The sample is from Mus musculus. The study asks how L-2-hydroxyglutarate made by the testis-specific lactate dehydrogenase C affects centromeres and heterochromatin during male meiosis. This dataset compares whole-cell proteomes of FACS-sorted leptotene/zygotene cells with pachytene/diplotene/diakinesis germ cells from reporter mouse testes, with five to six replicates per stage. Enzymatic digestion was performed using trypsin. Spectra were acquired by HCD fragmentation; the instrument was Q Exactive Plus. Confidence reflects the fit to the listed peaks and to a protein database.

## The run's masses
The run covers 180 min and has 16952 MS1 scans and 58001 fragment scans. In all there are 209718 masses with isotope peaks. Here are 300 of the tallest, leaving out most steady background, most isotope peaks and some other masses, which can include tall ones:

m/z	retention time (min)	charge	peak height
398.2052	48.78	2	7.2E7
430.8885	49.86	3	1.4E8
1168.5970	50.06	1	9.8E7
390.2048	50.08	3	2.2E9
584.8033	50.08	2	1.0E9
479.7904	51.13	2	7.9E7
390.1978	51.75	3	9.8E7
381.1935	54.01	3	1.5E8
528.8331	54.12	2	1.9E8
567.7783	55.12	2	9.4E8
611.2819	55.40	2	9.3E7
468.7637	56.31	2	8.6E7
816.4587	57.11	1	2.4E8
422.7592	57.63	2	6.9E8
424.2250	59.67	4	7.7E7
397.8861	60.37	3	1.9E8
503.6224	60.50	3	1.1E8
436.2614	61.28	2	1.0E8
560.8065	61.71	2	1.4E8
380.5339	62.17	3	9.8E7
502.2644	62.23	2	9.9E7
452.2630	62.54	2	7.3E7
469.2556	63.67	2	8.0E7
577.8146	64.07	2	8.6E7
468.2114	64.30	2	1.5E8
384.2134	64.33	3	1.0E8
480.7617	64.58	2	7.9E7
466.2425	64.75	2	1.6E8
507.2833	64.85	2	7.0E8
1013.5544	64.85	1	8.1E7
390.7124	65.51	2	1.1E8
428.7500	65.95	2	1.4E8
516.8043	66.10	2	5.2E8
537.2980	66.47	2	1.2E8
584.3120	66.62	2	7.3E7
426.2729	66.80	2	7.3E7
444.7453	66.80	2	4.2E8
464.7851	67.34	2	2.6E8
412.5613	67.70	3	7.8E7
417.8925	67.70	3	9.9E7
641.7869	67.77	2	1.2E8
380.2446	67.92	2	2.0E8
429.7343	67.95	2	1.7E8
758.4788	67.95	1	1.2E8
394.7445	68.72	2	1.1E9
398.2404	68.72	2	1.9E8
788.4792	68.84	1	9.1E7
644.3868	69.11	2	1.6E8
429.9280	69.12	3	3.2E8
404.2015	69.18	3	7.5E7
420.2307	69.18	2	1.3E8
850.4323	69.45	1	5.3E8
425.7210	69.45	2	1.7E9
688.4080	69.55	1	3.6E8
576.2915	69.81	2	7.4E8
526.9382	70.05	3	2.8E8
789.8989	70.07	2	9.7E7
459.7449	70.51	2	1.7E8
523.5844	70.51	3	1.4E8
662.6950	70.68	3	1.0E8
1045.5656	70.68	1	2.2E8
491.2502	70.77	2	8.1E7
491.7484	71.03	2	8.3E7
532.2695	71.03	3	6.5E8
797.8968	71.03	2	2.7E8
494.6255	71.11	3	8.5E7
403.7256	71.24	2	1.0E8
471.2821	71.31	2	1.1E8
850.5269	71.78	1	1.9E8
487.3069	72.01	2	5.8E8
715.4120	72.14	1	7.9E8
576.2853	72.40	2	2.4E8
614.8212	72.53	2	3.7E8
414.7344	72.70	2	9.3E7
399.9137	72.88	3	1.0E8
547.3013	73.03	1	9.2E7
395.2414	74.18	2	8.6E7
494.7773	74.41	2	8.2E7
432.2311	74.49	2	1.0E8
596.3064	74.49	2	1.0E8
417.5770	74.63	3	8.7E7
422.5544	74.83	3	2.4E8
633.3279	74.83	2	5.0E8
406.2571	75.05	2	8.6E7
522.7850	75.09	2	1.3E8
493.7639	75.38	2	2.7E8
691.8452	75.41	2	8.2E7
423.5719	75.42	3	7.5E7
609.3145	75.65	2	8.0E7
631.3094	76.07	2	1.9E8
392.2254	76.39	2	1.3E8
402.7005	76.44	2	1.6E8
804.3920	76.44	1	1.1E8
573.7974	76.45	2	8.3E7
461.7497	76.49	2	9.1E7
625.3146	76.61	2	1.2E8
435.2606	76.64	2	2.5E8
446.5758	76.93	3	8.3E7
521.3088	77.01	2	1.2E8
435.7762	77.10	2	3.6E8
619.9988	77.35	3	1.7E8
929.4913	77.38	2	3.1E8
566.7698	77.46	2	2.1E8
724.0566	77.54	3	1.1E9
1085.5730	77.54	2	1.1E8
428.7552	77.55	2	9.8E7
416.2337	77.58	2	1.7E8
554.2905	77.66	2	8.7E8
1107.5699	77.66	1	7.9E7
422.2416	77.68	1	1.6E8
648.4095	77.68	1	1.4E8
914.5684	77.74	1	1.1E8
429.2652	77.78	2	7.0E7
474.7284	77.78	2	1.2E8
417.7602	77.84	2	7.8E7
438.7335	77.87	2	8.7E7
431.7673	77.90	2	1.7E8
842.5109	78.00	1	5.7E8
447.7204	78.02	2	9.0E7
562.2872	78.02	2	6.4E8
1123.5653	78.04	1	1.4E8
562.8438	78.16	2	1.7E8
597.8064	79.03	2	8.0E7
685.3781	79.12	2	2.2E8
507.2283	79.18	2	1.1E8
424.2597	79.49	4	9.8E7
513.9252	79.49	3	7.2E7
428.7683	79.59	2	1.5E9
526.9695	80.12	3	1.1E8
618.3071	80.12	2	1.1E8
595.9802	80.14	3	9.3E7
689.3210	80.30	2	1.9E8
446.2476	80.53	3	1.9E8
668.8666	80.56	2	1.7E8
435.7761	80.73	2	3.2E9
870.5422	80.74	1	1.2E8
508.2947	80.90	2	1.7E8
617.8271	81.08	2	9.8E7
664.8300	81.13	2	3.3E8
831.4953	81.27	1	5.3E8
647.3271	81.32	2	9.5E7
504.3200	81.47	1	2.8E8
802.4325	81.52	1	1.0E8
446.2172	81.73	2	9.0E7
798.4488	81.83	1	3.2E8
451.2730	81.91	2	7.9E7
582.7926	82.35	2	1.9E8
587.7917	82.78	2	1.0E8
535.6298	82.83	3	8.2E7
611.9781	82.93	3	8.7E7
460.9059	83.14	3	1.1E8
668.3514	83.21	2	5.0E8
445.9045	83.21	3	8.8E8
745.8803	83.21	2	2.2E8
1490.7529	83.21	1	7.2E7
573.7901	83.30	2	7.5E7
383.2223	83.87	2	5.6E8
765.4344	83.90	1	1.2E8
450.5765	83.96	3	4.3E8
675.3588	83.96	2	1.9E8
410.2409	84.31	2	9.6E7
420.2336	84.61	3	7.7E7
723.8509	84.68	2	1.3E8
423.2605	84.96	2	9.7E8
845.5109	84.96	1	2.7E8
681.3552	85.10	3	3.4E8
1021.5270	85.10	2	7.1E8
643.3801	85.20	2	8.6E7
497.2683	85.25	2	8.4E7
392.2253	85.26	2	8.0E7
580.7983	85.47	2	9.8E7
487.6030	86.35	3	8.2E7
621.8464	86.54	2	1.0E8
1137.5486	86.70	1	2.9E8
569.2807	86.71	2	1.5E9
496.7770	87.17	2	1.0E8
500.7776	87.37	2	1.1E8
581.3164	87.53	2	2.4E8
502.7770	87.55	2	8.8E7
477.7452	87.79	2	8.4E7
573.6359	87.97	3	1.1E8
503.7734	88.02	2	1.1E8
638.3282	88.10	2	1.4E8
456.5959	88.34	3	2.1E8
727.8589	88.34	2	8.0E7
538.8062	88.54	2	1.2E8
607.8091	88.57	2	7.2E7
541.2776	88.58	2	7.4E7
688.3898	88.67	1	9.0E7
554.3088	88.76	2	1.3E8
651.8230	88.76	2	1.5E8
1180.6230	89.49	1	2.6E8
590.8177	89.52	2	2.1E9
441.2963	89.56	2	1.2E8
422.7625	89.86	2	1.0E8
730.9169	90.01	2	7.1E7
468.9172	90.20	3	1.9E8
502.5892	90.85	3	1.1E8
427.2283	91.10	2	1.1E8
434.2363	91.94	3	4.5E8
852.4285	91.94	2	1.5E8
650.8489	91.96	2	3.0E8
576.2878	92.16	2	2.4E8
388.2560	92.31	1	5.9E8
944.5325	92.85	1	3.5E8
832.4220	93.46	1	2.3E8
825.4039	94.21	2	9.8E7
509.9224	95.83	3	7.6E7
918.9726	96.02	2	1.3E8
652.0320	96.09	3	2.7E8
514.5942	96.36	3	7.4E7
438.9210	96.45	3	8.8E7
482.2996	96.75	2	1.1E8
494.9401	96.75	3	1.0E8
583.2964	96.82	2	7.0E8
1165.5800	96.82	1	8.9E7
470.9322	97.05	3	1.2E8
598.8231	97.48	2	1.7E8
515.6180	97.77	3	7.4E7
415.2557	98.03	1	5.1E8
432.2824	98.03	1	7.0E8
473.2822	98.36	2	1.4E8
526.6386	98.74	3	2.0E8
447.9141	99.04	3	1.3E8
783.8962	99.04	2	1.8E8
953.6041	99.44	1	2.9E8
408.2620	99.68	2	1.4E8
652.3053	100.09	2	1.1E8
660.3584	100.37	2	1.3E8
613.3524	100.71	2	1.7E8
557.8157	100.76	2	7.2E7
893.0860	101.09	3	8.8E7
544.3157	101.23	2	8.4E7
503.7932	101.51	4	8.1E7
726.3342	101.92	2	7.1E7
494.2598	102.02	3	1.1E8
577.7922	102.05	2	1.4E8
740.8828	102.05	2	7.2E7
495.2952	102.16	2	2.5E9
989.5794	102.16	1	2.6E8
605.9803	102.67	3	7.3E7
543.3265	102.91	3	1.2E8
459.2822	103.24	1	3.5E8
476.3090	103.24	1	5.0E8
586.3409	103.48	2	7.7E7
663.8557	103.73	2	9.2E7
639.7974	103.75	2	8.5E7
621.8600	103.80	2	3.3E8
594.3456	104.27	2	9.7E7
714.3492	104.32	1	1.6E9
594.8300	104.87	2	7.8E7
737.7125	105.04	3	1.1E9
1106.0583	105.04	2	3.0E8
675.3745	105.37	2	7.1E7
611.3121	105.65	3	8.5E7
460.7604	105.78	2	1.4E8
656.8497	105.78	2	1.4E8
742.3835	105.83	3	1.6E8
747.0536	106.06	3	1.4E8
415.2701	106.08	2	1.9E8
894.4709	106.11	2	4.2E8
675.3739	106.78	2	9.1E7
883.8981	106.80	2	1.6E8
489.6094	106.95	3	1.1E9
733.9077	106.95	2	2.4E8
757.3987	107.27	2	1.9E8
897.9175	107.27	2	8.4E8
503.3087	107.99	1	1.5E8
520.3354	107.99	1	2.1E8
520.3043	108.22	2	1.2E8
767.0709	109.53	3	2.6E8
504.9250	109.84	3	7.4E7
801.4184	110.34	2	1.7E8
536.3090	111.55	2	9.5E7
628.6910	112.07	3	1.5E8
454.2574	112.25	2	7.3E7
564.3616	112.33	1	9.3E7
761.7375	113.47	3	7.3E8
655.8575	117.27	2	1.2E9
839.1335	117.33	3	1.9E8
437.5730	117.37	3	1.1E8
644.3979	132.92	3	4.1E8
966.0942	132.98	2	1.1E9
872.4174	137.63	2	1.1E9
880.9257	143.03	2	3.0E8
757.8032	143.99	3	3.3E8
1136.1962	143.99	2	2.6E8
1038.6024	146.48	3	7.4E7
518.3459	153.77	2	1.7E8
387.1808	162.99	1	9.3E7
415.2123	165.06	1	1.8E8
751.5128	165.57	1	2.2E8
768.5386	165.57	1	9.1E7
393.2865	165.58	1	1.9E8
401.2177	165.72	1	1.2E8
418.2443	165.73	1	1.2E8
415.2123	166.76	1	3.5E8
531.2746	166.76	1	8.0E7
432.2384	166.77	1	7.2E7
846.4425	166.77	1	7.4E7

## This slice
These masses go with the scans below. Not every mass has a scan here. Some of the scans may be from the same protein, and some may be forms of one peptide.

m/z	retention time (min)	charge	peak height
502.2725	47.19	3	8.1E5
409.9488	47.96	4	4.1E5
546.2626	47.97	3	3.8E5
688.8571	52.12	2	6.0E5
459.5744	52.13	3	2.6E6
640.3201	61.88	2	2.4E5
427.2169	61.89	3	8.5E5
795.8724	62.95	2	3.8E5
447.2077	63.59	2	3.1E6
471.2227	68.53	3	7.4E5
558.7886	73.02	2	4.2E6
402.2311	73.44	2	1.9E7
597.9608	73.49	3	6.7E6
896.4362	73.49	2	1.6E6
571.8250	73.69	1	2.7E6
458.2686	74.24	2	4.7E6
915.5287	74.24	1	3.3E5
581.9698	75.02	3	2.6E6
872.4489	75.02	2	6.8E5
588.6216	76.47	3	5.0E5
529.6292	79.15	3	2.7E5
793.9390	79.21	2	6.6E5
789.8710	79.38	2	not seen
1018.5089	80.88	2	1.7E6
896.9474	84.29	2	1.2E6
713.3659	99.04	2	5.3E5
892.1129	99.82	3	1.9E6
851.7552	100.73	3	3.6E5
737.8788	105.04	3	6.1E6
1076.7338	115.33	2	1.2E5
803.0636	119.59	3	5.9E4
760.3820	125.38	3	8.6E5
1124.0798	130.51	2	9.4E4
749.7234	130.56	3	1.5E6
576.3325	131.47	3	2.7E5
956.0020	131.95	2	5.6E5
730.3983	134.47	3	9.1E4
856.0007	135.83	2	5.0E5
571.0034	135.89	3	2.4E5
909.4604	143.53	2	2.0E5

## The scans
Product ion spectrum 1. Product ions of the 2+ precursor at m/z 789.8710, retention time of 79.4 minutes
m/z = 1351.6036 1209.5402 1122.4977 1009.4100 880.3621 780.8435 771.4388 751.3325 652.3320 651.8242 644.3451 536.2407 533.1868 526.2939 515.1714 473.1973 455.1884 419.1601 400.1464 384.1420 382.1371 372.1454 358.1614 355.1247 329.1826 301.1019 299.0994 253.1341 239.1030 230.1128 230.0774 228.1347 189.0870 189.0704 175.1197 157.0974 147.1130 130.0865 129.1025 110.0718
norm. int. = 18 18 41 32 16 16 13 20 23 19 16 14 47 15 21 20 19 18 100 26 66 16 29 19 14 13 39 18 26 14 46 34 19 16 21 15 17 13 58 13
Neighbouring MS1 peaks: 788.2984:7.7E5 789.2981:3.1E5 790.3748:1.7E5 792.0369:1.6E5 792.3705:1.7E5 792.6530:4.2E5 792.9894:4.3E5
Fragment ions: {"129.10": "y1-H2O", "130.09": "y1-NH3", "147.11": "y1", "228.13": "b2", "329.18": "b3", "536.24": "y4", "751.33": "y6", "880.36": "y7", "1009.41": "y8", "1122.50": "y9", "1351.60": "y11"}
Peptide candidates: {"LNTQLEESQEEMK": 0.99}

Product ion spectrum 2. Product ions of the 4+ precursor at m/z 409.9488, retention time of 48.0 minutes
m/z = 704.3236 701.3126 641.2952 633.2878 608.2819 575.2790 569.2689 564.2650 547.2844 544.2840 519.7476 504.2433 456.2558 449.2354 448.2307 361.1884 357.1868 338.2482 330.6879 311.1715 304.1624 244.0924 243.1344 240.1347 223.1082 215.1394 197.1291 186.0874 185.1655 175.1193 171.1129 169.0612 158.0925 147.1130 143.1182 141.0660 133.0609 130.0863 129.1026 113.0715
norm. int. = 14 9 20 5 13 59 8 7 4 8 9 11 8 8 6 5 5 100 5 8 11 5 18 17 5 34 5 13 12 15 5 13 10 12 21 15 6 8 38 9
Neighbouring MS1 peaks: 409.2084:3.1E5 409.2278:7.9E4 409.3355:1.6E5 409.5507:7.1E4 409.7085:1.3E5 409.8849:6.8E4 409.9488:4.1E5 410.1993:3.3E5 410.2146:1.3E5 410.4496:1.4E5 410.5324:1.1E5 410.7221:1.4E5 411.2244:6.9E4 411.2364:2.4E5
Fragment ions: {"129.10": "y1-H2O", "130.09": "y1-NH3", "147.11": "y1", "158.09": "a2", "169.06": "b2-NH3", "186.09": "b2", "449.24": "y4", "519.75": "y9 2+", "564.27": "y5", "641.30": "y11 2+"}
Peptide candidates: {"ANAVDQSHLHDSSQK": 0.99}

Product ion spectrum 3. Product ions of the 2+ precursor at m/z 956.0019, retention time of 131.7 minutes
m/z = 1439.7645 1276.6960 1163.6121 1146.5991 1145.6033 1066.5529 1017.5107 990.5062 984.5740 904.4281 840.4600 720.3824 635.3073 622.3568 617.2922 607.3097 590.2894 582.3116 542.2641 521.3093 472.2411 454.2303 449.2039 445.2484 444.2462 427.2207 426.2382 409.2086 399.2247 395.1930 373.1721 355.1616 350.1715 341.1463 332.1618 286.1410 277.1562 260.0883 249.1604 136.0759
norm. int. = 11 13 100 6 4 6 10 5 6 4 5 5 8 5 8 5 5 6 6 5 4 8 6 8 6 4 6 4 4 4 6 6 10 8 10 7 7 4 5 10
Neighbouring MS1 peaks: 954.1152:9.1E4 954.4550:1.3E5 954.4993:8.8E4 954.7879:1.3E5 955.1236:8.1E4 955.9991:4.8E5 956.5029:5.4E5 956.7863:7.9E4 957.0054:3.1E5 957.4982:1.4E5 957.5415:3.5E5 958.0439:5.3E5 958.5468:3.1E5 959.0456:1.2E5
Fragment ions: {"136.08": "imm Y", "249.16": "internal YL-CO", "260.09": "internal GDS", "277.16": "internal YL", "286.14": "b3", "332.16": "internal SVY-H2O", "350.17": "internal SVY", "355.16": "b4-H2O", "373.17": "b4", "395.19": "internal PPEA", "444.25": "a5", "449.20": "internal EAFT", "454.23": "b5-H2O", "472.24": "b5", "521.31": "y4", "542.26": "internal PPEAF", "582.31": "y10 2+", "607.31": "a6", "617.29": "b6-H2O", "622.36": "y5", "635.31": "b6", "720.38": "y12 2+", "840.46": "y7", "1066.55": "y9", "1145.60": "y10-H2O", "1163.61": "y10", "1276.70": "y11", "1439.76": "y12"}
Peptide candidates: {"LGDSVYLPPEAFTFNIK": 0.99}

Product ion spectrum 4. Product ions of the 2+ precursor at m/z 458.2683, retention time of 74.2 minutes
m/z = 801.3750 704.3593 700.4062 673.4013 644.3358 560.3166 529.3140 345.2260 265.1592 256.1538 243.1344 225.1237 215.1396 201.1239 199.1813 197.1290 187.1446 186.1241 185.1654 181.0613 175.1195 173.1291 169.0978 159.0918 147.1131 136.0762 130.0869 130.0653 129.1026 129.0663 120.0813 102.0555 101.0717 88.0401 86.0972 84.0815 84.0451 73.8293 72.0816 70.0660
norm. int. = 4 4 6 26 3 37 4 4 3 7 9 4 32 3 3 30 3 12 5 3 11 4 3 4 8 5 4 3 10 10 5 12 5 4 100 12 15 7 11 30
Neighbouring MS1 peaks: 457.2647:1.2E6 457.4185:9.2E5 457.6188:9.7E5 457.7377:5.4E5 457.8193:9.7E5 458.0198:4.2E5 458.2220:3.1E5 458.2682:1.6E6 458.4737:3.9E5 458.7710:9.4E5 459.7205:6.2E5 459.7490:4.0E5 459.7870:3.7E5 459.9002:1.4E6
Fragment ions: {"72.08": "imm V", "84.05": "imm E-H2O", "86.10": "imm L/I", "102.06": "a1", "175.12": "y1", "215.14": "a2", "225.12": "b2-H2O", "243.13": "b2", "345.23": "y3", "560.32": "y5", "673.40": "y6"}
Peptide candidates: {"EIITNAVR": 0.90}

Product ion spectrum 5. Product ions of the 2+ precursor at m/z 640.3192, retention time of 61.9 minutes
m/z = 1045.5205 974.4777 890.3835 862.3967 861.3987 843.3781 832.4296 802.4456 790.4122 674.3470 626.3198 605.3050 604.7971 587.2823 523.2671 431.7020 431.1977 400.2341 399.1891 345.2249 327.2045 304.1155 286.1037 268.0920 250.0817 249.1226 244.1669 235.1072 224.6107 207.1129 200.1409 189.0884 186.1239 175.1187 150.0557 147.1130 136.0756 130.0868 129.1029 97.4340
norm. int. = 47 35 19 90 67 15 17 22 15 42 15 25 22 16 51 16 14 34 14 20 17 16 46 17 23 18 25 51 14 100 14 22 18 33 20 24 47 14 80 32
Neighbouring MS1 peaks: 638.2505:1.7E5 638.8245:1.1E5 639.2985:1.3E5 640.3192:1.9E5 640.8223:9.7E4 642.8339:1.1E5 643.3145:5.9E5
Fragment ions: {"136.08": "imm Y", "175.12": "y1", "207.11": "a2", "235.11": "b2", "345.22": "y3", "523.27": "y10 2+", "604.80": "y11 2+", "674.35": "y6", "802.45": "y7", "974.48": "y9", "1045.52": "y10"}
Peptide candidates: {"AYAGDKAEEIGR": 0.99}

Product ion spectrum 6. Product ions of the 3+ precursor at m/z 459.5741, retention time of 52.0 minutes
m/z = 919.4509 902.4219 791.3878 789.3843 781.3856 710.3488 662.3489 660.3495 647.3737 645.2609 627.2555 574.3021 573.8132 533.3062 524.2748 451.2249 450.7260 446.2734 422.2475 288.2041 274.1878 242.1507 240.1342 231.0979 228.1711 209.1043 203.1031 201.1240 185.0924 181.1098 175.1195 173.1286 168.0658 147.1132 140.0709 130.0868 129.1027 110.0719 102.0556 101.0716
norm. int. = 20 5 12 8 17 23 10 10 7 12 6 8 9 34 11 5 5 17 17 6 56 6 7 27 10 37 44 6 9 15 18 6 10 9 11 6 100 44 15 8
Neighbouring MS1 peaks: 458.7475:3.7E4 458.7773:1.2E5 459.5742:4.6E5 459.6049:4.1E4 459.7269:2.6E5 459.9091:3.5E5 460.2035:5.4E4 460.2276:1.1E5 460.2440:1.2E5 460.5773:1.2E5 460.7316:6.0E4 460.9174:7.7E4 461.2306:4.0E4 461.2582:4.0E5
Fragment ions: {"101.07": "imm Q", "102.06": "imm E", "175.12": "y1", "203.10": "a2", "231.10": "b2", "288.20": "y2", "446.27": "y4", "451.22": "y8-H2O 2+", "524.27": "y9 2+", "533.31": "y5", "573.81": "y10 2+", "662.35": "y6", "791.39": "y7", "902.42": "y8-NH3", "919.45": "y8"}
Peptide candidates: {"TEVKQEESGTLR": 0.99}

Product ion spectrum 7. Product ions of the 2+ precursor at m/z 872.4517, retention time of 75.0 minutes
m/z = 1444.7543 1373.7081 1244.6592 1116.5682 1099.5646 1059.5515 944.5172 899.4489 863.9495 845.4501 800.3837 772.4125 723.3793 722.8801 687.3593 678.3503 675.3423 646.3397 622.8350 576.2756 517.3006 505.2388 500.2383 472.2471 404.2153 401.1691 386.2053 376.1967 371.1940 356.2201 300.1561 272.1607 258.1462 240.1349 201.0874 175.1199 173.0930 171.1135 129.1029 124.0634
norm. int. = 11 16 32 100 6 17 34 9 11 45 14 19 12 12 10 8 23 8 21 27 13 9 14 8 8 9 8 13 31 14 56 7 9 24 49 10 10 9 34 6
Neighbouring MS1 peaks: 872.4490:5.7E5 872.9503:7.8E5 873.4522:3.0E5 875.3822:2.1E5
Fragment ions: {"171.11": "internal VA", "173.09": "a2", "175.12": "y1", "201.09": "b2", "240.13": "internal EK-H2O", "258.15": "internal EK", "272.16": "a3", "300.16": "b3", "371.19": "b4", "376.20": "y3", "386.21": "internal AEKG", "500.24": "b5", "505.24": "y4", "576.28": "y5", "622.84": "y12 2+", "675.34": "y6", "678.35": "y13-H2O 2+", "687.36": "y13 2+", "722.88": "y14 2+", "723.38": "y14 2+ M+1", "772.41": "y15 2+", "800.38": "b8", "845.45": "y8", "863.95": "p-NH3 2+", "899.45": "b9", "944.52": "y9", "1059.55": "y10", "1116.57": "y11", "1244.66": "y12", "1373.71": "y13", "1444.75": "y14"}
Peptide candidates: {"AEVAEKGDVGLVAENSR": 0.99}

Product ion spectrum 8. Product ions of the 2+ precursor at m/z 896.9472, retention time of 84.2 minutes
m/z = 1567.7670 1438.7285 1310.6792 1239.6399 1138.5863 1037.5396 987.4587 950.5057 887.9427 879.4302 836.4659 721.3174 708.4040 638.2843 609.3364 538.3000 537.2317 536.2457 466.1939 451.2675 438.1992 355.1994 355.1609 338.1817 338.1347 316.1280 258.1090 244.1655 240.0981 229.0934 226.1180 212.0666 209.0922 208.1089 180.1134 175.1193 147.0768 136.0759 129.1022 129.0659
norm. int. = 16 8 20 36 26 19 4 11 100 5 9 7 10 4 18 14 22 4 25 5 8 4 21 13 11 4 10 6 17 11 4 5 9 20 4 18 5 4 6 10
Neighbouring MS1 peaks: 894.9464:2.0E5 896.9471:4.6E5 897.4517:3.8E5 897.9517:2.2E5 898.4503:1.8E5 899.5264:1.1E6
Fragment ions: {"136.08": "imm Y", "175.12": "y1", "208.11": "b2-H2O", "209.09": "b2-NH3", "226.12": "b2", "240.10": "internal EQ-H2O", "258.11": "internal EQ", "338.13": "b3-NH3", "338.18": "y2", "355.16": "b3", "451.27": "y3", "466.19": "b4-NH3", "536.25": "b5-H2O", "537.23": "b5-NH3", "538.30": "y4", "609.34": "y5", "638.28": "b6-NH3", "708.40": "y6", "836.47": "y7", "887.94": "p-H2O 2+", "950.51": "y8", "1037.54": "y9", "1138.59": "y10", "1239.64": "y11", "1310.68": "y12", "1438.73": "y13", "1567.77": "y14"}
Peptide candidates: {"QPEQATTSNQVASLYR": 0.99}

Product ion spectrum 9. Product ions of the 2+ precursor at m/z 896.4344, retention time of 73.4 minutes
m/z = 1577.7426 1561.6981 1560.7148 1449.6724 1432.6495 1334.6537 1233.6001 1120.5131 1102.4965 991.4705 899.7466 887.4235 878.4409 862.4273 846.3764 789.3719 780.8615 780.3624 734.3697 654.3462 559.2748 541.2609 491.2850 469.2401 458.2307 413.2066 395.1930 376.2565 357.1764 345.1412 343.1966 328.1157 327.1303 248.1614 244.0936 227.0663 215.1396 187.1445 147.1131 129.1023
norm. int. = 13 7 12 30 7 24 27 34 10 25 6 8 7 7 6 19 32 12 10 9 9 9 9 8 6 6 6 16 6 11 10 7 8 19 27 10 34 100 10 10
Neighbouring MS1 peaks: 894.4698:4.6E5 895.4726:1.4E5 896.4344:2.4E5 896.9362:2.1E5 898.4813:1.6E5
Fragment ions: {"129.10": "y1-H2O", "147.11": "y1", "187.14": "a2", "215.14": "b2", "244.09": "internal QD", "248.16": "y2", "327.13": "internal QDT-H2O", "343.20": "b3", "345.14": "internal QDT", "357.18": "internal IQD", "376.26": "y3", "458.23": "b4", "491.29": "y4", "541.26": "b5-H2O", "559.27": "b5", "654.35": "b6-H2O", "734.37": "y6", "780.36": "y13-H2O 2+", "780.86": "y13-NH3 2+", "789.37": "y13 2+", "862.43": "y7", "887.42": "p-H2O 2+", "991.47": "y8", "1102.50": "y9-H2O", "1120.51": "y9", "1233.60": "y10", "1334.65": "y11", "1432.65": "y12-NH3", "1449.67": "y12", "1560.71": "y13-NH3", "1577.74": "y13"}
Peptide candidates: {"TIQDTLEEQNEDKTK": 0.99}

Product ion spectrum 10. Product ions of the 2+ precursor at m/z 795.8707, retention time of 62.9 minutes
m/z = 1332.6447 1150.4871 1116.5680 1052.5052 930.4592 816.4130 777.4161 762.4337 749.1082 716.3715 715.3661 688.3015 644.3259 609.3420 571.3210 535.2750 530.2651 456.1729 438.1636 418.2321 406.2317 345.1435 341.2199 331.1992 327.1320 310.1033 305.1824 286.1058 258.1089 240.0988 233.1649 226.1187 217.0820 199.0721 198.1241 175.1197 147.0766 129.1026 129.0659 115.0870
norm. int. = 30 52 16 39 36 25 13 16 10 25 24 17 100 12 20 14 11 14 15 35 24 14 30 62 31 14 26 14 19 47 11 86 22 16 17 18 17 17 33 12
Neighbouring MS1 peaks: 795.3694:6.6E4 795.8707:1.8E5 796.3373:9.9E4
Fragment ions: {"129.10": "y1-H2O", "199.07": "internal SE-H2O", "217.08": "internal SE", "240.10": "b2-H2O", "258.11": "b2", "327.13": "b3-H2O", "331.20": "y3", "345.14": "b3", "418.23": "y4", "456.17": "b4-H2O", "644.33": "y6", "715.37": "y7", "716.37": "y7 M+1", "816.41": "y8", "930.46": "y9", "1116.57": "y11", "1332.64": "y13"}
Peptide candidates: {"EQSESVNTAPESPSK picked at isotope +1": 0.99}

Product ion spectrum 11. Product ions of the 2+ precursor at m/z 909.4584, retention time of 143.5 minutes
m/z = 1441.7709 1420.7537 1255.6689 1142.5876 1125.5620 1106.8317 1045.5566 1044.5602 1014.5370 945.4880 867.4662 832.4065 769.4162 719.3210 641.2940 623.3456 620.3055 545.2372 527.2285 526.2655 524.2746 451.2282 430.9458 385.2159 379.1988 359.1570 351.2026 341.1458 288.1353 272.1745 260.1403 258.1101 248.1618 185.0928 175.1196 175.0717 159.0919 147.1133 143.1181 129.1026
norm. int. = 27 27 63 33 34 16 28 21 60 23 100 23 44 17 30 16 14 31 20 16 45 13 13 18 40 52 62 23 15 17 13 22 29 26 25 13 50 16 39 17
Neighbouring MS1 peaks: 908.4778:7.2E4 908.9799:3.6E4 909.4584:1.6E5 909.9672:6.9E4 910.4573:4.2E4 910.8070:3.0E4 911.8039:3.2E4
Fragment ions: {"129.10": "y1-H2O", "147.11": "y1", "159.09": "imm W", "175.07": "b2", "248.16": "y2", "258.11": "b3-H2O", "260.14": "internal TW-CO", "288.14": "internal TW", "359.16": "b4-H2O", "524.27": "y4", "545.24": "b5-H2O", "623.35": "y5", "867.47": "y7", "1014.54": "y8", "1125.56": "y9-NH3", "1142.59": "y9", "1255.67": "y10", "1441.77": "y11"}
Peptide candidates: {"SSTTWLQFPFVFETK": 0.90}

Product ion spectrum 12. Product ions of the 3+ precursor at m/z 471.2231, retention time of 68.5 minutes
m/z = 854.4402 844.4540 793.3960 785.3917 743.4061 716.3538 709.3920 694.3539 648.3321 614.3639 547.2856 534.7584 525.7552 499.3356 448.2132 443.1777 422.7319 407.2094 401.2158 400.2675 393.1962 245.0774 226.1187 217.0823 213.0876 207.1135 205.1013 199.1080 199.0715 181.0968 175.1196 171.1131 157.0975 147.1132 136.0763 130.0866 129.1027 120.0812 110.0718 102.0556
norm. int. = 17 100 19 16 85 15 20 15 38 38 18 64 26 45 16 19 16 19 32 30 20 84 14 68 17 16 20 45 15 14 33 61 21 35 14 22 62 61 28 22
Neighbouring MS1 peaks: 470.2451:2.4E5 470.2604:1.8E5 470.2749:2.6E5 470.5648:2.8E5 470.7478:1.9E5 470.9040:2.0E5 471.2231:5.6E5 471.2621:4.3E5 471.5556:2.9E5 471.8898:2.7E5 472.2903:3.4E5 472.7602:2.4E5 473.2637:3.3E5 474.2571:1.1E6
Fragment ions: {"102.06": "imm E", "110.07": "imm H", "175.12": "y1", "181.10": "y3 2+", "217.08": "a2", "245.08": "b2", "393.20": "y7 2+", "448.21": "y4", "525.76": "y10-H2O 2+", "534.76": "y10 2+", "547.29": "y5", "648.33": "y6", "785.39": "y7"}
Peptide candidates: {"DEVPDAHTVSGER": 0.99}

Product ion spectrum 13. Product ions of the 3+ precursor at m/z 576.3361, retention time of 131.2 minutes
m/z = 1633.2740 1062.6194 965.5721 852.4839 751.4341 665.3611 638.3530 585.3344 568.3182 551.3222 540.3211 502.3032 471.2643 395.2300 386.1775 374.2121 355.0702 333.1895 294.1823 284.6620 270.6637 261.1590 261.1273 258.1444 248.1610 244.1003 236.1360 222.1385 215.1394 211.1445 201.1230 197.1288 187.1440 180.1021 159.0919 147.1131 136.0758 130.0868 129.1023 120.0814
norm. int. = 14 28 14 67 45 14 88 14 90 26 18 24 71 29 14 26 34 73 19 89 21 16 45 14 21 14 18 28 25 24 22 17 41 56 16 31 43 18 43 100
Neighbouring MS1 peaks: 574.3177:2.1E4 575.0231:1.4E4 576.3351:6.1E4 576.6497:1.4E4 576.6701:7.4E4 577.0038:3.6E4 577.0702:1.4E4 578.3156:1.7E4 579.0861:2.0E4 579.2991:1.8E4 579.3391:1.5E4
Fragment ions: {"120.08": "imm F", "129.10": "y1-H2O", "130.09": "y1-NH3", "147.11": "y1", "187.14": "internal LT-CO", "197.13": "b2-CH4SO", "201.12": "internal IS", "211.14": "internal LP", "215.14": "internal LT", "248.16": "y2", "258.14": "internal ISG", "261.13": "b2", "374.21": "b3", "395.23": "y3", "471.26": "b4", "502.30": "internal PPPPL", "540.32": "a5", "551.32": "y5", "568.32": "b5", "638.35": "y6", "751.43": "y7", "852.48": "y8", "965.57": "y9", "1062.62": "y10"}
Peptide candidates: {"LM(+15.99)LPPPPLTISGVFTK": 0.99}

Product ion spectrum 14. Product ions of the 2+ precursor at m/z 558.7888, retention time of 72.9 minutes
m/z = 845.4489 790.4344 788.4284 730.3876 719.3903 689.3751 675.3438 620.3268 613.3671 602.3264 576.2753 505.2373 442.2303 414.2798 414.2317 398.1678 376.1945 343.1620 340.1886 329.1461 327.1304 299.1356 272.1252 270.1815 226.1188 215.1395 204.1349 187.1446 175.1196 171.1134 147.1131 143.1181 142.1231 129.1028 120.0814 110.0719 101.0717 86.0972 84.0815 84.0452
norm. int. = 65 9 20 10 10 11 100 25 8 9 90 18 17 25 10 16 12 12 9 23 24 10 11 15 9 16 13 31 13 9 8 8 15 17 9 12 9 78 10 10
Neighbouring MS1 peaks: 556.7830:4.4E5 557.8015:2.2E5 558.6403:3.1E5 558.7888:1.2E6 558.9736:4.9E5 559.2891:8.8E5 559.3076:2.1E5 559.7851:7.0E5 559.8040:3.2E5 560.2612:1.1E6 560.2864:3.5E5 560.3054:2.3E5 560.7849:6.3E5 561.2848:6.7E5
Compared with scan 7, this peptide measures about 627.33 Da lighter. Recurring here: that scan's y1, y3, y4, y5, y6 and y8. Shifted by that mass: scan 7's b9 to 272.13 (b3 here).
Fragment ions: {"84.05": "imm E-H2O", "86.10": "imm L/I", "143.12": "internal GL-CO", "171.11": "internal GL", "175.12": "y1", "270.18": "internal VGL", "272.13": "b3", "329.15": "b4", "376.19": "y3", "442.23": "b5", "505.24": "y4", "576.28": "y5", "675.34": "y6", "788.43": "y7", "845.45": "y8"}
Peptide candidates: {"GDVGLVAENSR": 0.99}

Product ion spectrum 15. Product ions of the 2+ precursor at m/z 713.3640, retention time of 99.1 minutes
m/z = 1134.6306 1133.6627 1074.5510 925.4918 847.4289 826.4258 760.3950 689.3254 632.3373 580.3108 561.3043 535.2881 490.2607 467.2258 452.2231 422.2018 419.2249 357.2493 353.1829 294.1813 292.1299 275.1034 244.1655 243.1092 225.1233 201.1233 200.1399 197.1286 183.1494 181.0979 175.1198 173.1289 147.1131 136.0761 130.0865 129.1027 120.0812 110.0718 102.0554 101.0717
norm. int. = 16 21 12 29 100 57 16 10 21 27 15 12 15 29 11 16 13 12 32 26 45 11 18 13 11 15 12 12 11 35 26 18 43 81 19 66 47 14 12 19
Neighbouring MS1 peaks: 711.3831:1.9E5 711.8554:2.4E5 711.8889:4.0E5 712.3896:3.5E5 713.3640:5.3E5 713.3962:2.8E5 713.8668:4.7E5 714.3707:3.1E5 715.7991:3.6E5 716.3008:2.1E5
Fragment ions: {"101.07": "imm Q", "120.08": "imm F", "136.08": "imm Y", "173.13": "a2", "175.12": "y1", "201.12": "b2", "452.22": "y3", "826.43": "y7", "925.49": "y8"}
Peptide candidates: {"LSDGQVGGFINYR": 0.90}

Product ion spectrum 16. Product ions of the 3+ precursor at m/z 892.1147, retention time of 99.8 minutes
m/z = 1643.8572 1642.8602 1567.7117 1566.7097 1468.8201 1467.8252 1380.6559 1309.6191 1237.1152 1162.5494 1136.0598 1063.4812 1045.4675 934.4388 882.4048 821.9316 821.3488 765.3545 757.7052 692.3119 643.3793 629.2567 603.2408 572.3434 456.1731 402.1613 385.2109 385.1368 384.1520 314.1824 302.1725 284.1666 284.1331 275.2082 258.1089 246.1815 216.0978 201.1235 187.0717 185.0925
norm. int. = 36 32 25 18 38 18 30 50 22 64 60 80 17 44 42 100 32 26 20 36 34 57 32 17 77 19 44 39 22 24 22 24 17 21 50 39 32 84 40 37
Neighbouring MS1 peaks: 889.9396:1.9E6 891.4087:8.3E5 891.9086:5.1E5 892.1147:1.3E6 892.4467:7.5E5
Fragment ions: none
Peptide candidates: no confident match
Some peaks fit a peptide that may have been co-isolated: QSGEAFVELESEDDVK, charge 2, m/z 891.41; its peaks: b2 216.10, y2 246.18, b4 402.16, y6 692.31, y7 821.35, y8 934.44, y9 1063.48, y10 1162.55, y11 1309.62, y12 1380.66, y14 1566.71

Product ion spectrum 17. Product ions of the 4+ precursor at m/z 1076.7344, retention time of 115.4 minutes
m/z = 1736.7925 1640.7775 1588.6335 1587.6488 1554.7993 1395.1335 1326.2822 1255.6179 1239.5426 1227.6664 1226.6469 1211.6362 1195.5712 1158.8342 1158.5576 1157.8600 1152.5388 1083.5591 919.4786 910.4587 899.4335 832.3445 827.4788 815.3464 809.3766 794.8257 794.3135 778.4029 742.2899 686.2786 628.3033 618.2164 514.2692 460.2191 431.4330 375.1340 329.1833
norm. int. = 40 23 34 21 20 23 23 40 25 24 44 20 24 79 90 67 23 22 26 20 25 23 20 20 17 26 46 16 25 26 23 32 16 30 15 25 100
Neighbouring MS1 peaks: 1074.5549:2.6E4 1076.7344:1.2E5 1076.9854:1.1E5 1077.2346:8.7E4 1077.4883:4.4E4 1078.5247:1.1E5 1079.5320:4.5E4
Fragment ions: {"329.18": "b3", "375.13": "internal NME", "460.22": "b4", "686.28": "b6-NH3", "832.34": "b7", "899.43": "y7", "1083.56": "y9", "1211.64": "y10", "1395.13": "y24 2+", "1554.80": "y13", "1736.79": "y30 2+"}
Peptide candidates: {"TLNMENEPDNEEVDEATRPN(+0.98)GDYDTELQALHEMVQQK": 0.55}

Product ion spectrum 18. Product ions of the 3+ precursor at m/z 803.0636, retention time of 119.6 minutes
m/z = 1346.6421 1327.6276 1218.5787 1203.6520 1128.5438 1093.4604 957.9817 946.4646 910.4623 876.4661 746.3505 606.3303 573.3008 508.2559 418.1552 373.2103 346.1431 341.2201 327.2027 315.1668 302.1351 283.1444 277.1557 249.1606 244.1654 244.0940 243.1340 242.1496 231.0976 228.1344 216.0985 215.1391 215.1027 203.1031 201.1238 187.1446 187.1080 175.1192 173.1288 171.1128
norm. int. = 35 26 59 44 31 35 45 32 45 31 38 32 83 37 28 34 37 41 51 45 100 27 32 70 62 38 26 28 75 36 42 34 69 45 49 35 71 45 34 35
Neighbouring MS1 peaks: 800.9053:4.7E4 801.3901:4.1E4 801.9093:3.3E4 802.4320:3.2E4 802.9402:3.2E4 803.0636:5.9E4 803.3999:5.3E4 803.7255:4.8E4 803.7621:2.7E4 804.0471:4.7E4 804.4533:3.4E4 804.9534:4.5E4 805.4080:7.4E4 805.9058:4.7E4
Fragment ions: {"175.12": "y1", "187.11": "a2", "215.10": "b2", "302.14": "internal AET", "346.14": "b3", "573.30": "y5", "957.98": "y16 2+"}
Peptide candidates: {"DVMFYLETQQ(+0.98)QISHLPAETR": 0.30, "DVMFYLETQ(+0.98)QQISHLPAETR": 0.25, "DVMFYLETQQQ(+0.98)ISHLPAETR": 0.25}
Same sequence; the site is what is uncertain.

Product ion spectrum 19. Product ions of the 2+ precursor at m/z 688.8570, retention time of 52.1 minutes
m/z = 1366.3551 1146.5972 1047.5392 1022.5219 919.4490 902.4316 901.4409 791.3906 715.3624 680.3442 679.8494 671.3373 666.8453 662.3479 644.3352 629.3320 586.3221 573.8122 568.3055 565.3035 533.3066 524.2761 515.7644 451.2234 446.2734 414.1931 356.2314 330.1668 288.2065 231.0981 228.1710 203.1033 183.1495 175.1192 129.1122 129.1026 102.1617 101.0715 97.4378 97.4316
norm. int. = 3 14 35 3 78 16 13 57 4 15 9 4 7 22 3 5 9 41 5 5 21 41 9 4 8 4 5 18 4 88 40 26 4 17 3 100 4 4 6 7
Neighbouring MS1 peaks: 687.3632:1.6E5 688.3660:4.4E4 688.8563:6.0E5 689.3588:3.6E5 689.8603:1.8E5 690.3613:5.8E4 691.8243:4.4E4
Same neutral mass as scan 6, in a different charge state and at about the same time. The peaks in common include that scan's y2, y4, y5, y6, y7, y8, y9 2+ and y10 2+.
Fragment ions: {"101.07": "imm Q", "129.11": "imm R", "175.12": "y1", "203.10": "a2", "228.17": "internal VK", "231.10": "b2", "288.21": "y2", "330.17": "b3", "356.23": "internal VKQ", "414.19": "b7-NH3 2+", "446.27": "y4", "451.22": "y8-H2O 2+", "515.76": "y9-NH3 2+", "524.28": "y9 2+", "533.31": "y5", "568.31": "b5-H2O", "573.81": "y10 2+", "586.32": "b5", "629.33": "y11-H2O 2+", "644.34": "y6-H2O", "662.35": "y6", "679.85": "p-H2O 2+", "680.34": "p-NH3 2+", "715.36": "b6", "791.39": "y7", "901.44": "y8-H2O", "902.43": "y8-NH3", "919.45": "y8", "1047.54": "y9"}
Peptide candidates: {"TEVKQEESGTLR": 0.99}

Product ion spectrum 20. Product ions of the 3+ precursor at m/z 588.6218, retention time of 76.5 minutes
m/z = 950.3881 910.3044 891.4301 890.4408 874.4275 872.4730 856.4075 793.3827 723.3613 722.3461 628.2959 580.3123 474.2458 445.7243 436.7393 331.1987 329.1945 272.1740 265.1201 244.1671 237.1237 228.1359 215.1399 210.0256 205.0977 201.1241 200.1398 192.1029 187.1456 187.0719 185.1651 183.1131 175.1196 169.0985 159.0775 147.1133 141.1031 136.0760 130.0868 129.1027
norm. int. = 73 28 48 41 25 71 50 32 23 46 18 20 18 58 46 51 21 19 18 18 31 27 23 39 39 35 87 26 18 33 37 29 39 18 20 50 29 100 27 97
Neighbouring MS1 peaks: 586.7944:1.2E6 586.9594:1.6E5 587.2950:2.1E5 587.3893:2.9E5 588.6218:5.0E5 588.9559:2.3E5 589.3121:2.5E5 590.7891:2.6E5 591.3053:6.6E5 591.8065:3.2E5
Fragment ions: {"129.10": "y1-H2O", "130.09": "y1-NH3", "136.08": "imm Y", "147.11": "y1", "331.20": "y3", "445.72": "y8 2+", "628.30": "b6-H2O", "722.35": "y6", "793.38": "y7", "856.41": "b8-H2O", "874.43": "b8", "890.44": "y8"}
Peptide candidates: {"EETKGTLDPANYNPSK": 0.90}

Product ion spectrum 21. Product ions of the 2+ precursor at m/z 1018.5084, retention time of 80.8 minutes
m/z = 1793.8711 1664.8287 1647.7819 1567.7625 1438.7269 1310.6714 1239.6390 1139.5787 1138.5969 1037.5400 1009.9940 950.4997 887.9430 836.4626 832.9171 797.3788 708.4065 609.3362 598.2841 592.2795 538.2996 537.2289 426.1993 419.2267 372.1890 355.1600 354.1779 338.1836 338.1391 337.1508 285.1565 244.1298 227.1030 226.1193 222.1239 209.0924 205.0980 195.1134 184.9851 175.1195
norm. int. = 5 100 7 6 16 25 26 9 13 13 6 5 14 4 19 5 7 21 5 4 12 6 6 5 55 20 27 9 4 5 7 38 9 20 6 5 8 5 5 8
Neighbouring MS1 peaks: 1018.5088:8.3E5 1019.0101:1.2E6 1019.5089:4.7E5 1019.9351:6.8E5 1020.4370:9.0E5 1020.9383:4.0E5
Compared with scan 8, the neutral mass is about 243.12 Da heavier. The peaks in common include that scan's y7, y8, y9, y10, y11, y12, y13 and y14. Moved by the same mass: scan 8's b3 to 598.28 (b5 here).
Fragment ions: {"175.12": "y1", "226.12": "b2-H2O", "227.10": "b2-NH3", "244.13": "b2", "338.18": "y2", "354.18": "b3-H2O", "355.16": "b3-NH3", "372.19": "b3", "426.20": "internal PEQA", "538.30": "y4", "598.28": "b5", "609.34": "y5", "708.41": "y6", "797.38": "b7", "832.92": "y15 2+", "836.46": "y7", "887.94": "y16-H2O 2+", "950.50": "y8", "1009.99": "p-NH3 2+", "1037.54": "y9", "1138.60": "y10", "1239.64": "y11", "1310.67": "y12", "1438.73": "y13", "1567.76": "y14", "1664.83": "y15"}
Peptide candidates: {"DKQPEQATTSNQVASLYR": 0.99}

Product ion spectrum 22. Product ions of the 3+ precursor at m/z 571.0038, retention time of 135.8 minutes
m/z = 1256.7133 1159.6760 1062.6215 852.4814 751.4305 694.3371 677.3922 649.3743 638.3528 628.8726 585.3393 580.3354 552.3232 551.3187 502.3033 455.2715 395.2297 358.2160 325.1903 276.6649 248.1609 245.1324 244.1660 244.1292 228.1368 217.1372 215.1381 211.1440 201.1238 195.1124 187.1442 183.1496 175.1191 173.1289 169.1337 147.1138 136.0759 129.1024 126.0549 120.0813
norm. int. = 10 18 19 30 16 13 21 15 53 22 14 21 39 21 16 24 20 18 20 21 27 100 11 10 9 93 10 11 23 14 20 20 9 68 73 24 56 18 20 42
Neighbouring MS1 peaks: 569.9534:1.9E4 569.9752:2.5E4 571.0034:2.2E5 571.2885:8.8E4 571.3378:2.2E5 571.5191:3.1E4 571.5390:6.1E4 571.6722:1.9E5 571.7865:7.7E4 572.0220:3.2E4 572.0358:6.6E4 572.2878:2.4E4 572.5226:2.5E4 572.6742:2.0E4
Against scan 13, the neutral mass is about 16.00 Da lighter. The peaks in common include that scan's y1, y2, y3, y5, y6, y7, y8 and y10. Shifted by that mass: that scan's b2 to 245.13, b3 to 358.22, b4 to 455.27, b5 to 552.32.
Fragment ions: {"120.08": "imm F", "129.10": "y1-H2O", "147.11": "y1", "173.13": "internal IS-CO", "183.15": "internal LP-CO", "187.14": "internal LT-CO", "195.11": "internal PP", "201.12": "internal IS", "211.14": "internal LP", "215.14": "internal LT", "217.14": "a2", "244.13": "internal SGV", "245.13": "b2", "248.16": "y2", "358.22": "b3", "395.23": "y3", "455.27": "b4", "502.30": "internal PPPPL", "551.32": "y5", "552.32": "b5", "580.34": "y11 2+", "628.87": "y12 2+", "638.35": "y6", "649.37": "b6", "677.39": "y13 2+", "751.43": "y7", "852.48": "y8", "1062.62": "y10", "1159.68": "y11", "1256.71": "y12"}
Peptide candidates: {"LMLPPPPLTISGVFTK": 0.99}

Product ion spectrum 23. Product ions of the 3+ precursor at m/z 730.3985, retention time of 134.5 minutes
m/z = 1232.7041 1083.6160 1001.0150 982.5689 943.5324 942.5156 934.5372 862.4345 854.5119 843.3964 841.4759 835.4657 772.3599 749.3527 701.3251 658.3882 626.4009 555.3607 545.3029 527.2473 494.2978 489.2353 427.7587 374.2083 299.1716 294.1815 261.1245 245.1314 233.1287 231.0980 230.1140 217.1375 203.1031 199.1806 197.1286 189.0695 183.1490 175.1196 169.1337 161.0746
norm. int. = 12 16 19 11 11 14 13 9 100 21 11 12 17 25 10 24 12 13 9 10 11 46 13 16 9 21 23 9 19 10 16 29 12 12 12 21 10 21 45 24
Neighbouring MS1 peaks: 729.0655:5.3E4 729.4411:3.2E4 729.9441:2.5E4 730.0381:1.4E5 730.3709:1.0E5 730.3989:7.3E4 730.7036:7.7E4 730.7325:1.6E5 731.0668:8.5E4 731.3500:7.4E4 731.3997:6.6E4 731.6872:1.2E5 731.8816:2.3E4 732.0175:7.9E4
Fragment ions: {"175.12": "y1", "217.14": "a2", "245.13": "b2", "374.21": "internal PYL", "427.76": "y7 2+", "489.24": "internal PYLD", "545.30": "y4", "658.39": "y5", "749.35": "internal PYLDPY", "854.51": "y7", "982.57": "y8", "1083.62": "y9"}
Peptide candidates: {"LMPYLDPYITQPVIQIER": 0.90}

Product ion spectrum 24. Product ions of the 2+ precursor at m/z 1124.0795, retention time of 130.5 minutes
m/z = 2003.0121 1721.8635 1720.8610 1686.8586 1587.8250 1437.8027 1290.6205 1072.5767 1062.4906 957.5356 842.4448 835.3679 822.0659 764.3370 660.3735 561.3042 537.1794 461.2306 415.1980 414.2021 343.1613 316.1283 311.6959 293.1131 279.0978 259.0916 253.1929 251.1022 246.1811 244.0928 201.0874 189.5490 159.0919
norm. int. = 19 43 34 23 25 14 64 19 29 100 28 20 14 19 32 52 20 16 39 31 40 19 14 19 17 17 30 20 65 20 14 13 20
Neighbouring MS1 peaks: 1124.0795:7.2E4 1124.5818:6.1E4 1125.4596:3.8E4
Fragment ions: {"159.09": "imm W", "244.09": "internal DGA", "246.18": "y2", "316.13": "internal WE", "343.16": "internal DGAV", "415.20": "internal WLD", "561.30": "y4", "660.37": "y5", "764.34": "internal PDHWLD", "957.54": "y8", "1062.49": "b10", "1072.58": "y9", "1290.62": "b12", "1686.86": "b16", "1720.86": "y14", "1721.86": "y14 M+1"}
Peptide candidates: {"IDGAVAPDHWLDPSIVWEVK": 0.90}

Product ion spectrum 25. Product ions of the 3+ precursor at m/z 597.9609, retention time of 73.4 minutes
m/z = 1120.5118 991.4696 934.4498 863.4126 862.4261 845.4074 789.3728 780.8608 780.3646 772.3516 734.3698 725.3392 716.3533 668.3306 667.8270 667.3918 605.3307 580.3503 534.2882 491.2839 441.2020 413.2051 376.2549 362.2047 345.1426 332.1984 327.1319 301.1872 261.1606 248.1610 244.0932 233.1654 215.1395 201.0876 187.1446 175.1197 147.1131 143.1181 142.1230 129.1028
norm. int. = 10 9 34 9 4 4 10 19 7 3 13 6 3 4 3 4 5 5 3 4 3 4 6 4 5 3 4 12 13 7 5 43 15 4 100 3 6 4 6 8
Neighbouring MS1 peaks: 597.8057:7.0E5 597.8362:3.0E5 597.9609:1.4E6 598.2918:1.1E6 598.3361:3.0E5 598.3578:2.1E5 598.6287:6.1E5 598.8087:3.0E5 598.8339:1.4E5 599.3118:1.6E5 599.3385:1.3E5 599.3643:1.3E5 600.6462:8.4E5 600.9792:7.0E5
Same neutral mass as scan 9, in a different charge state and at about the same time. The peaks in common include scan 9's y2, y3, y4, y6, y7, y8, y9 and y13 2+.
Fragment ions: {"129.10": "y1-H2O", "147.11": "y1", "187.14": "a2", "215.14": "b2", "244.09": "internal QD", "248.16": "y2", "327.13": "internal QDT-H2O", "345.14": "internal QDT", "376.25": "y3", "441.20": "b4-NH3", "491.28": "y4", "667.83": "y11 2+", "668.33": "y11 2+ M+1", "716.35": "y6-H2O", "725.34": "y12 2+", "734.37": "y6", "780.36": "y13-H2O 2+", "780.86": "y13-NH3 2+", "789.37": "y13 2+", "845.41": "y7-NH3", "862.43": "y7", "991.47": "y8", "1120.51": "y9"}
Peptide candidates: {"TIQDTLEEQNEDKTK": 0.99}
Probably co-isolated: FIAEEATASGAK, charge 2, m/z 597.81; its peaks: b2 261.16, b3 332.20, y4 362.20, y6 534.29, y7 605.33, y9 863.41, y10 934.45

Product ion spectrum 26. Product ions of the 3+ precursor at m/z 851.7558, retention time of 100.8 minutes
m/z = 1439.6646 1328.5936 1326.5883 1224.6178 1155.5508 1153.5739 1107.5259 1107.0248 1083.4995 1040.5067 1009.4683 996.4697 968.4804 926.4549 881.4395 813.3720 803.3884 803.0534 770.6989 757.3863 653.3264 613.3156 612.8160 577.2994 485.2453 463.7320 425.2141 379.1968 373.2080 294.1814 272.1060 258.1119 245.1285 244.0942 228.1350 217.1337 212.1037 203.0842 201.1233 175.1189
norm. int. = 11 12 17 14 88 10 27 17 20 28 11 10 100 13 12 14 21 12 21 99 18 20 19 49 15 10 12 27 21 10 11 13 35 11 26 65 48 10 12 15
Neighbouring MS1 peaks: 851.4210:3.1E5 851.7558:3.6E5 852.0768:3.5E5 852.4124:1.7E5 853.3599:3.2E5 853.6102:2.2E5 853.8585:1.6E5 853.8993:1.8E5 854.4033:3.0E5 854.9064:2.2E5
Fragment ions: {"258.11": "b2", "379.20": "y9 2+", "757.39": "y9", "813.37": "b7", "926.45": "b8", "968.48": "y11", "1040.51": "b9", "1153.57": "b10", "1224.62": "b11"}
Peptide candidates: {"QEIQEGQINIAMASAPNPPSSGAGGK picked at isotope +1": 0.90}

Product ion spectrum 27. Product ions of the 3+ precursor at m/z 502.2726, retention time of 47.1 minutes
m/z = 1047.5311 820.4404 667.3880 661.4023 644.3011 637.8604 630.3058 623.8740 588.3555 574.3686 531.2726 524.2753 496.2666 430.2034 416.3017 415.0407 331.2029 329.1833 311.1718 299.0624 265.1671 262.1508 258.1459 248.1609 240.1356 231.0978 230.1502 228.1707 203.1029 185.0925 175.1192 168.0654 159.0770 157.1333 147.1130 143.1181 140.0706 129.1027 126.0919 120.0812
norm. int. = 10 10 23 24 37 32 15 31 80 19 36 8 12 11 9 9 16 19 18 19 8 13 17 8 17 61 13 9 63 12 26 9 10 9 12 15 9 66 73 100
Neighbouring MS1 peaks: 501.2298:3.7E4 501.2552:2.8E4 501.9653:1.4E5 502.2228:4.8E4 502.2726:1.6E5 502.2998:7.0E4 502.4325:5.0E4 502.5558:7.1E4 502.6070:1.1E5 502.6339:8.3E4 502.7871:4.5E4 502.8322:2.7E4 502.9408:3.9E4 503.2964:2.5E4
Relative to scan 6, this peptide measures about 128.10 Da heavier. Recurring here: that scan's b2. Moved by the same mass, divided by the ion's charge: that scan's y2 to 416.30 (y3 here), y4 to 574.37 (y5 here), y5 to 661.40 (y6 here), y8 to 1047.53 (y9 here), y10 2+ to 637.86 (y11 2+ here).
Fragment ions: {"129.10": "y1-H2O", "147.11": "y1", "203.10": "a2", "231.10": "b2", "331.20": "y6 2+", "416.30": "y3", "496.27": "p-H2O 3+", "524.28": "y9 2+", "574.37": "y5", "637.86": "y11 2+", "661.40": "y6", "1047.53": "y9"}
Peptide candidates: {"TEVKQEESGTLRK": 0.99}

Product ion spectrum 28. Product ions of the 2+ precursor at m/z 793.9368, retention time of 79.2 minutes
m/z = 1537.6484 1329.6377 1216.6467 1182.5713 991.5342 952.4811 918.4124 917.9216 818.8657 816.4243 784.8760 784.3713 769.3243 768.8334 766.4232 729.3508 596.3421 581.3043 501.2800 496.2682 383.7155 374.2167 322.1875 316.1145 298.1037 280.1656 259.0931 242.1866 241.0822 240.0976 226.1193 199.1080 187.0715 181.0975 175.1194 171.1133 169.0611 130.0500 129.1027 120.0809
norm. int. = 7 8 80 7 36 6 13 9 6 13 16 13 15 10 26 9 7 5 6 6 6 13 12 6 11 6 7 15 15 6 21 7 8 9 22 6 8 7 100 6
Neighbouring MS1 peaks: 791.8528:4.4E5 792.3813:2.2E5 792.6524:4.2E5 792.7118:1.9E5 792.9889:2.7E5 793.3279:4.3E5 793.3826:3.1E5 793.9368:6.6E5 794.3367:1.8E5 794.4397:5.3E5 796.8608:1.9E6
Fragment ions: {"175.12": "y1", "496.27": "y8 2+", "596.34": "b5", "991.53": "y8", "1216.65": "y10"}
Peptide candidates: {"EKLPQPVYETVQR": 0.85}

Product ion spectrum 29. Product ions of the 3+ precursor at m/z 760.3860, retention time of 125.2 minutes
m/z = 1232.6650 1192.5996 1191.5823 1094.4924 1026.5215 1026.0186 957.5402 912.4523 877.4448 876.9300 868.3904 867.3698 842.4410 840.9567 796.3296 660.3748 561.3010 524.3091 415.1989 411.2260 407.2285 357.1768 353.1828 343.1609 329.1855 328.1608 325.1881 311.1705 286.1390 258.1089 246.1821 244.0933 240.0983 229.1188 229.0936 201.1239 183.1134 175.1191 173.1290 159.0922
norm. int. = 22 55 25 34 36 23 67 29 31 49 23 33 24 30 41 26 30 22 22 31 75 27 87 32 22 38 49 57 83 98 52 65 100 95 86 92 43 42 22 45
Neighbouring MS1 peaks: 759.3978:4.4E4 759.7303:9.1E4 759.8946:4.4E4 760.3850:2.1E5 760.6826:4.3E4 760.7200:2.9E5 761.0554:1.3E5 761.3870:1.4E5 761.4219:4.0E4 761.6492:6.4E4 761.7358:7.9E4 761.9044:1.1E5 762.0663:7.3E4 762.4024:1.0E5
Relative to scan 24, the neutral mass is about 31.99 Da heavier. The peaks in common include scan 24's y2, y4, y5 and y8. Moved by the same mass: that scan's b10 to 1094.49.
Fragment ions: {"159.09": "imm W", "201.12": "a2", "229.12": "b2", "244.09": "internal DGA", "246.18": "y2", "286.14": "b3", "343.16": "internal DGAV", "357.18": "b4", "415.20": "internal VWE", "561.30": "y4", "660.37": "y5", "796.33": "internal PDHW(+31.99)LD", "876.93": "y14 2+", "912.45": "y15 2+", "957.54": "y8", "1026.02": "y18 2+", "1026.52": "y18 2+ M+1", "1094.49": "b10"}
Peptide candidates: {"IDGAVAPDHW(+31.99)LDPSIVWEVK": 0.85}

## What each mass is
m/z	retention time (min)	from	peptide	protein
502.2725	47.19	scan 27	TEVKQEESGTLRK	Lig1
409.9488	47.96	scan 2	ANAVDQSHLHDSSQK	Pik3r4
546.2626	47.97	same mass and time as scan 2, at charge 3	ANAVDQSHLHDSSQK	Pik3r4
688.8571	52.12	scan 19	TEVKQEESGTLR	Lig1
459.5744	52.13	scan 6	TEVKQEESGTLR	Lig1
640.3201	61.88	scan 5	AYAGDKAEEIGR	Sptbn2
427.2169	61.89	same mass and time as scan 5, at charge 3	AYAGDKAEEIGR	Sptbn2
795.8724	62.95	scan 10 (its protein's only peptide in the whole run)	EQSESVNTAPESPSK picked at isotope +1	Brap (rests on one peptide)
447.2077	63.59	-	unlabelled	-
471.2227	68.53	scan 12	DEVPDAHTVSGER	Wdr90
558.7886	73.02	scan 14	GDVGLVAENSR	Lig1
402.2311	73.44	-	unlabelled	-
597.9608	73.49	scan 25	TIQDTLEEQNEDKTK	Lig1
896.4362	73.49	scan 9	TIQDTLEEQNEDKTK	Lig1
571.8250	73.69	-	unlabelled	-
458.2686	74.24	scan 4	EIITNAVR	Rrm2
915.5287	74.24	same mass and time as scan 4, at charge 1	EIITNAVR	Rrm2
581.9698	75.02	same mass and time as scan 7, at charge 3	AEVAEKGDVGLVAENSR	Lig1
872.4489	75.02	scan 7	AEVAEKGDVGLVAENSR	Lig1
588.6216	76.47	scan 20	EETKGTLDPANYNPSK	Lig1
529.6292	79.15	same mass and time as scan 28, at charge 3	EKLPQPVYETVQR	Dus2
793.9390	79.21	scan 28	EKLPQPVYETVQR	Dus2
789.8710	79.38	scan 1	LNTQLEESQEEMK	Cenpe
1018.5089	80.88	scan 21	DKQPEQATTSNQVASLYR	Lig1
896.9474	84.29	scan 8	QPEQATTSNQVASLYR	Lig1
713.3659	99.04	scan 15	LSDGQVGGFINYR	Cenpe
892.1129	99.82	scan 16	unlabelled	-
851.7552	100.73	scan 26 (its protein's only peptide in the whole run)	QEIQEGQINIAMASAPNPPSSGAGGK picked at isotope +1	Brap (rests on one peptide)
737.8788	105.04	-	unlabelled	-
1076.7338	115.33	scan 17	TLNMENEPDNEEVDEATRPN(+0.98)GDYDTELQALHEMVQQK (uncertain)	Pik3r4, if the peptide is right
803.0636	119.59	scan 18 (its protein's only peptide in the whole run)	DVMFYLETQQ(+0.98)QISHLPAETR (site uncertain)	Brap (rests on one peptide)
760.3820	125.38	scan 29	IDGAVAPDHW(+31.99)LDPSIVWEVK	Lig1
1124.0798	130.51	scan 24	IDGAVAPDHWLDPSIVWEVK	Lig1
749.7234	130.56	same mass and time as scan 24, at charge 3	IDGAVAPDHWLDPSIVWEVK	Lig1
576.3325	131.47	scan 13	LM(+15.99)LPPPPLTISGVFTK	Lig1
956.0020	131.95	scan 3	LGDSVYLPPEAFTFNIK	Dnmt1
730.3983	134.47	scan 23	LMPYLDPYITQPVIQIER	Pik3r4
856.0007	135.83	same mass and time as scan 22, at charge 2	LMLPPPPLTISGVFTK	Lig1
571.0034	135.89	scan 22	LMLPPPPLTISGVFTK	Lig1
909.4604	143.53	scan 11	SSTTWLQFPFVFETK	Wdr90

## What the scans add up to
- Scans 1 and 15: 2 peptides of Centromere-associated protein E (Cenpe, Q6RT24). These scans cover residues 272-284 and 1475-1487 of its 2474 residues.
- Scans 2 and 23: 2 peptides of Phosphoinositide 3-kinase regulatory subunit 4 (Pik3r4, Q8VD65). These scans cover residues 695-712 and 802-816 of its 1358 residues. Scan 17 may belong here too.
- Scans 6, 7, 8, 9, 13, 14, 19, 20, 21, 22, 24, 25, 27 and 29: 10 peptides of DNA ligase 1 (Lig1, P37913). These scans cover residues 132-146, 240-268, 369-385, 390-405, 824-843 and 879-896 of its 916 residues.
- Scans 10, 18 and 26: 3 peptides of BRCA1-associated protein (Brap, Q99MP8). These scans cover residues 105-119 and 534-579 of its 591 residues.
- Scans 11 and 12: 2 peptides of WD repeat-containing protein 90 (Wdr90, Q6ZPG2). These scans cover residues 169-183 and 380-392 of its 1874 residues.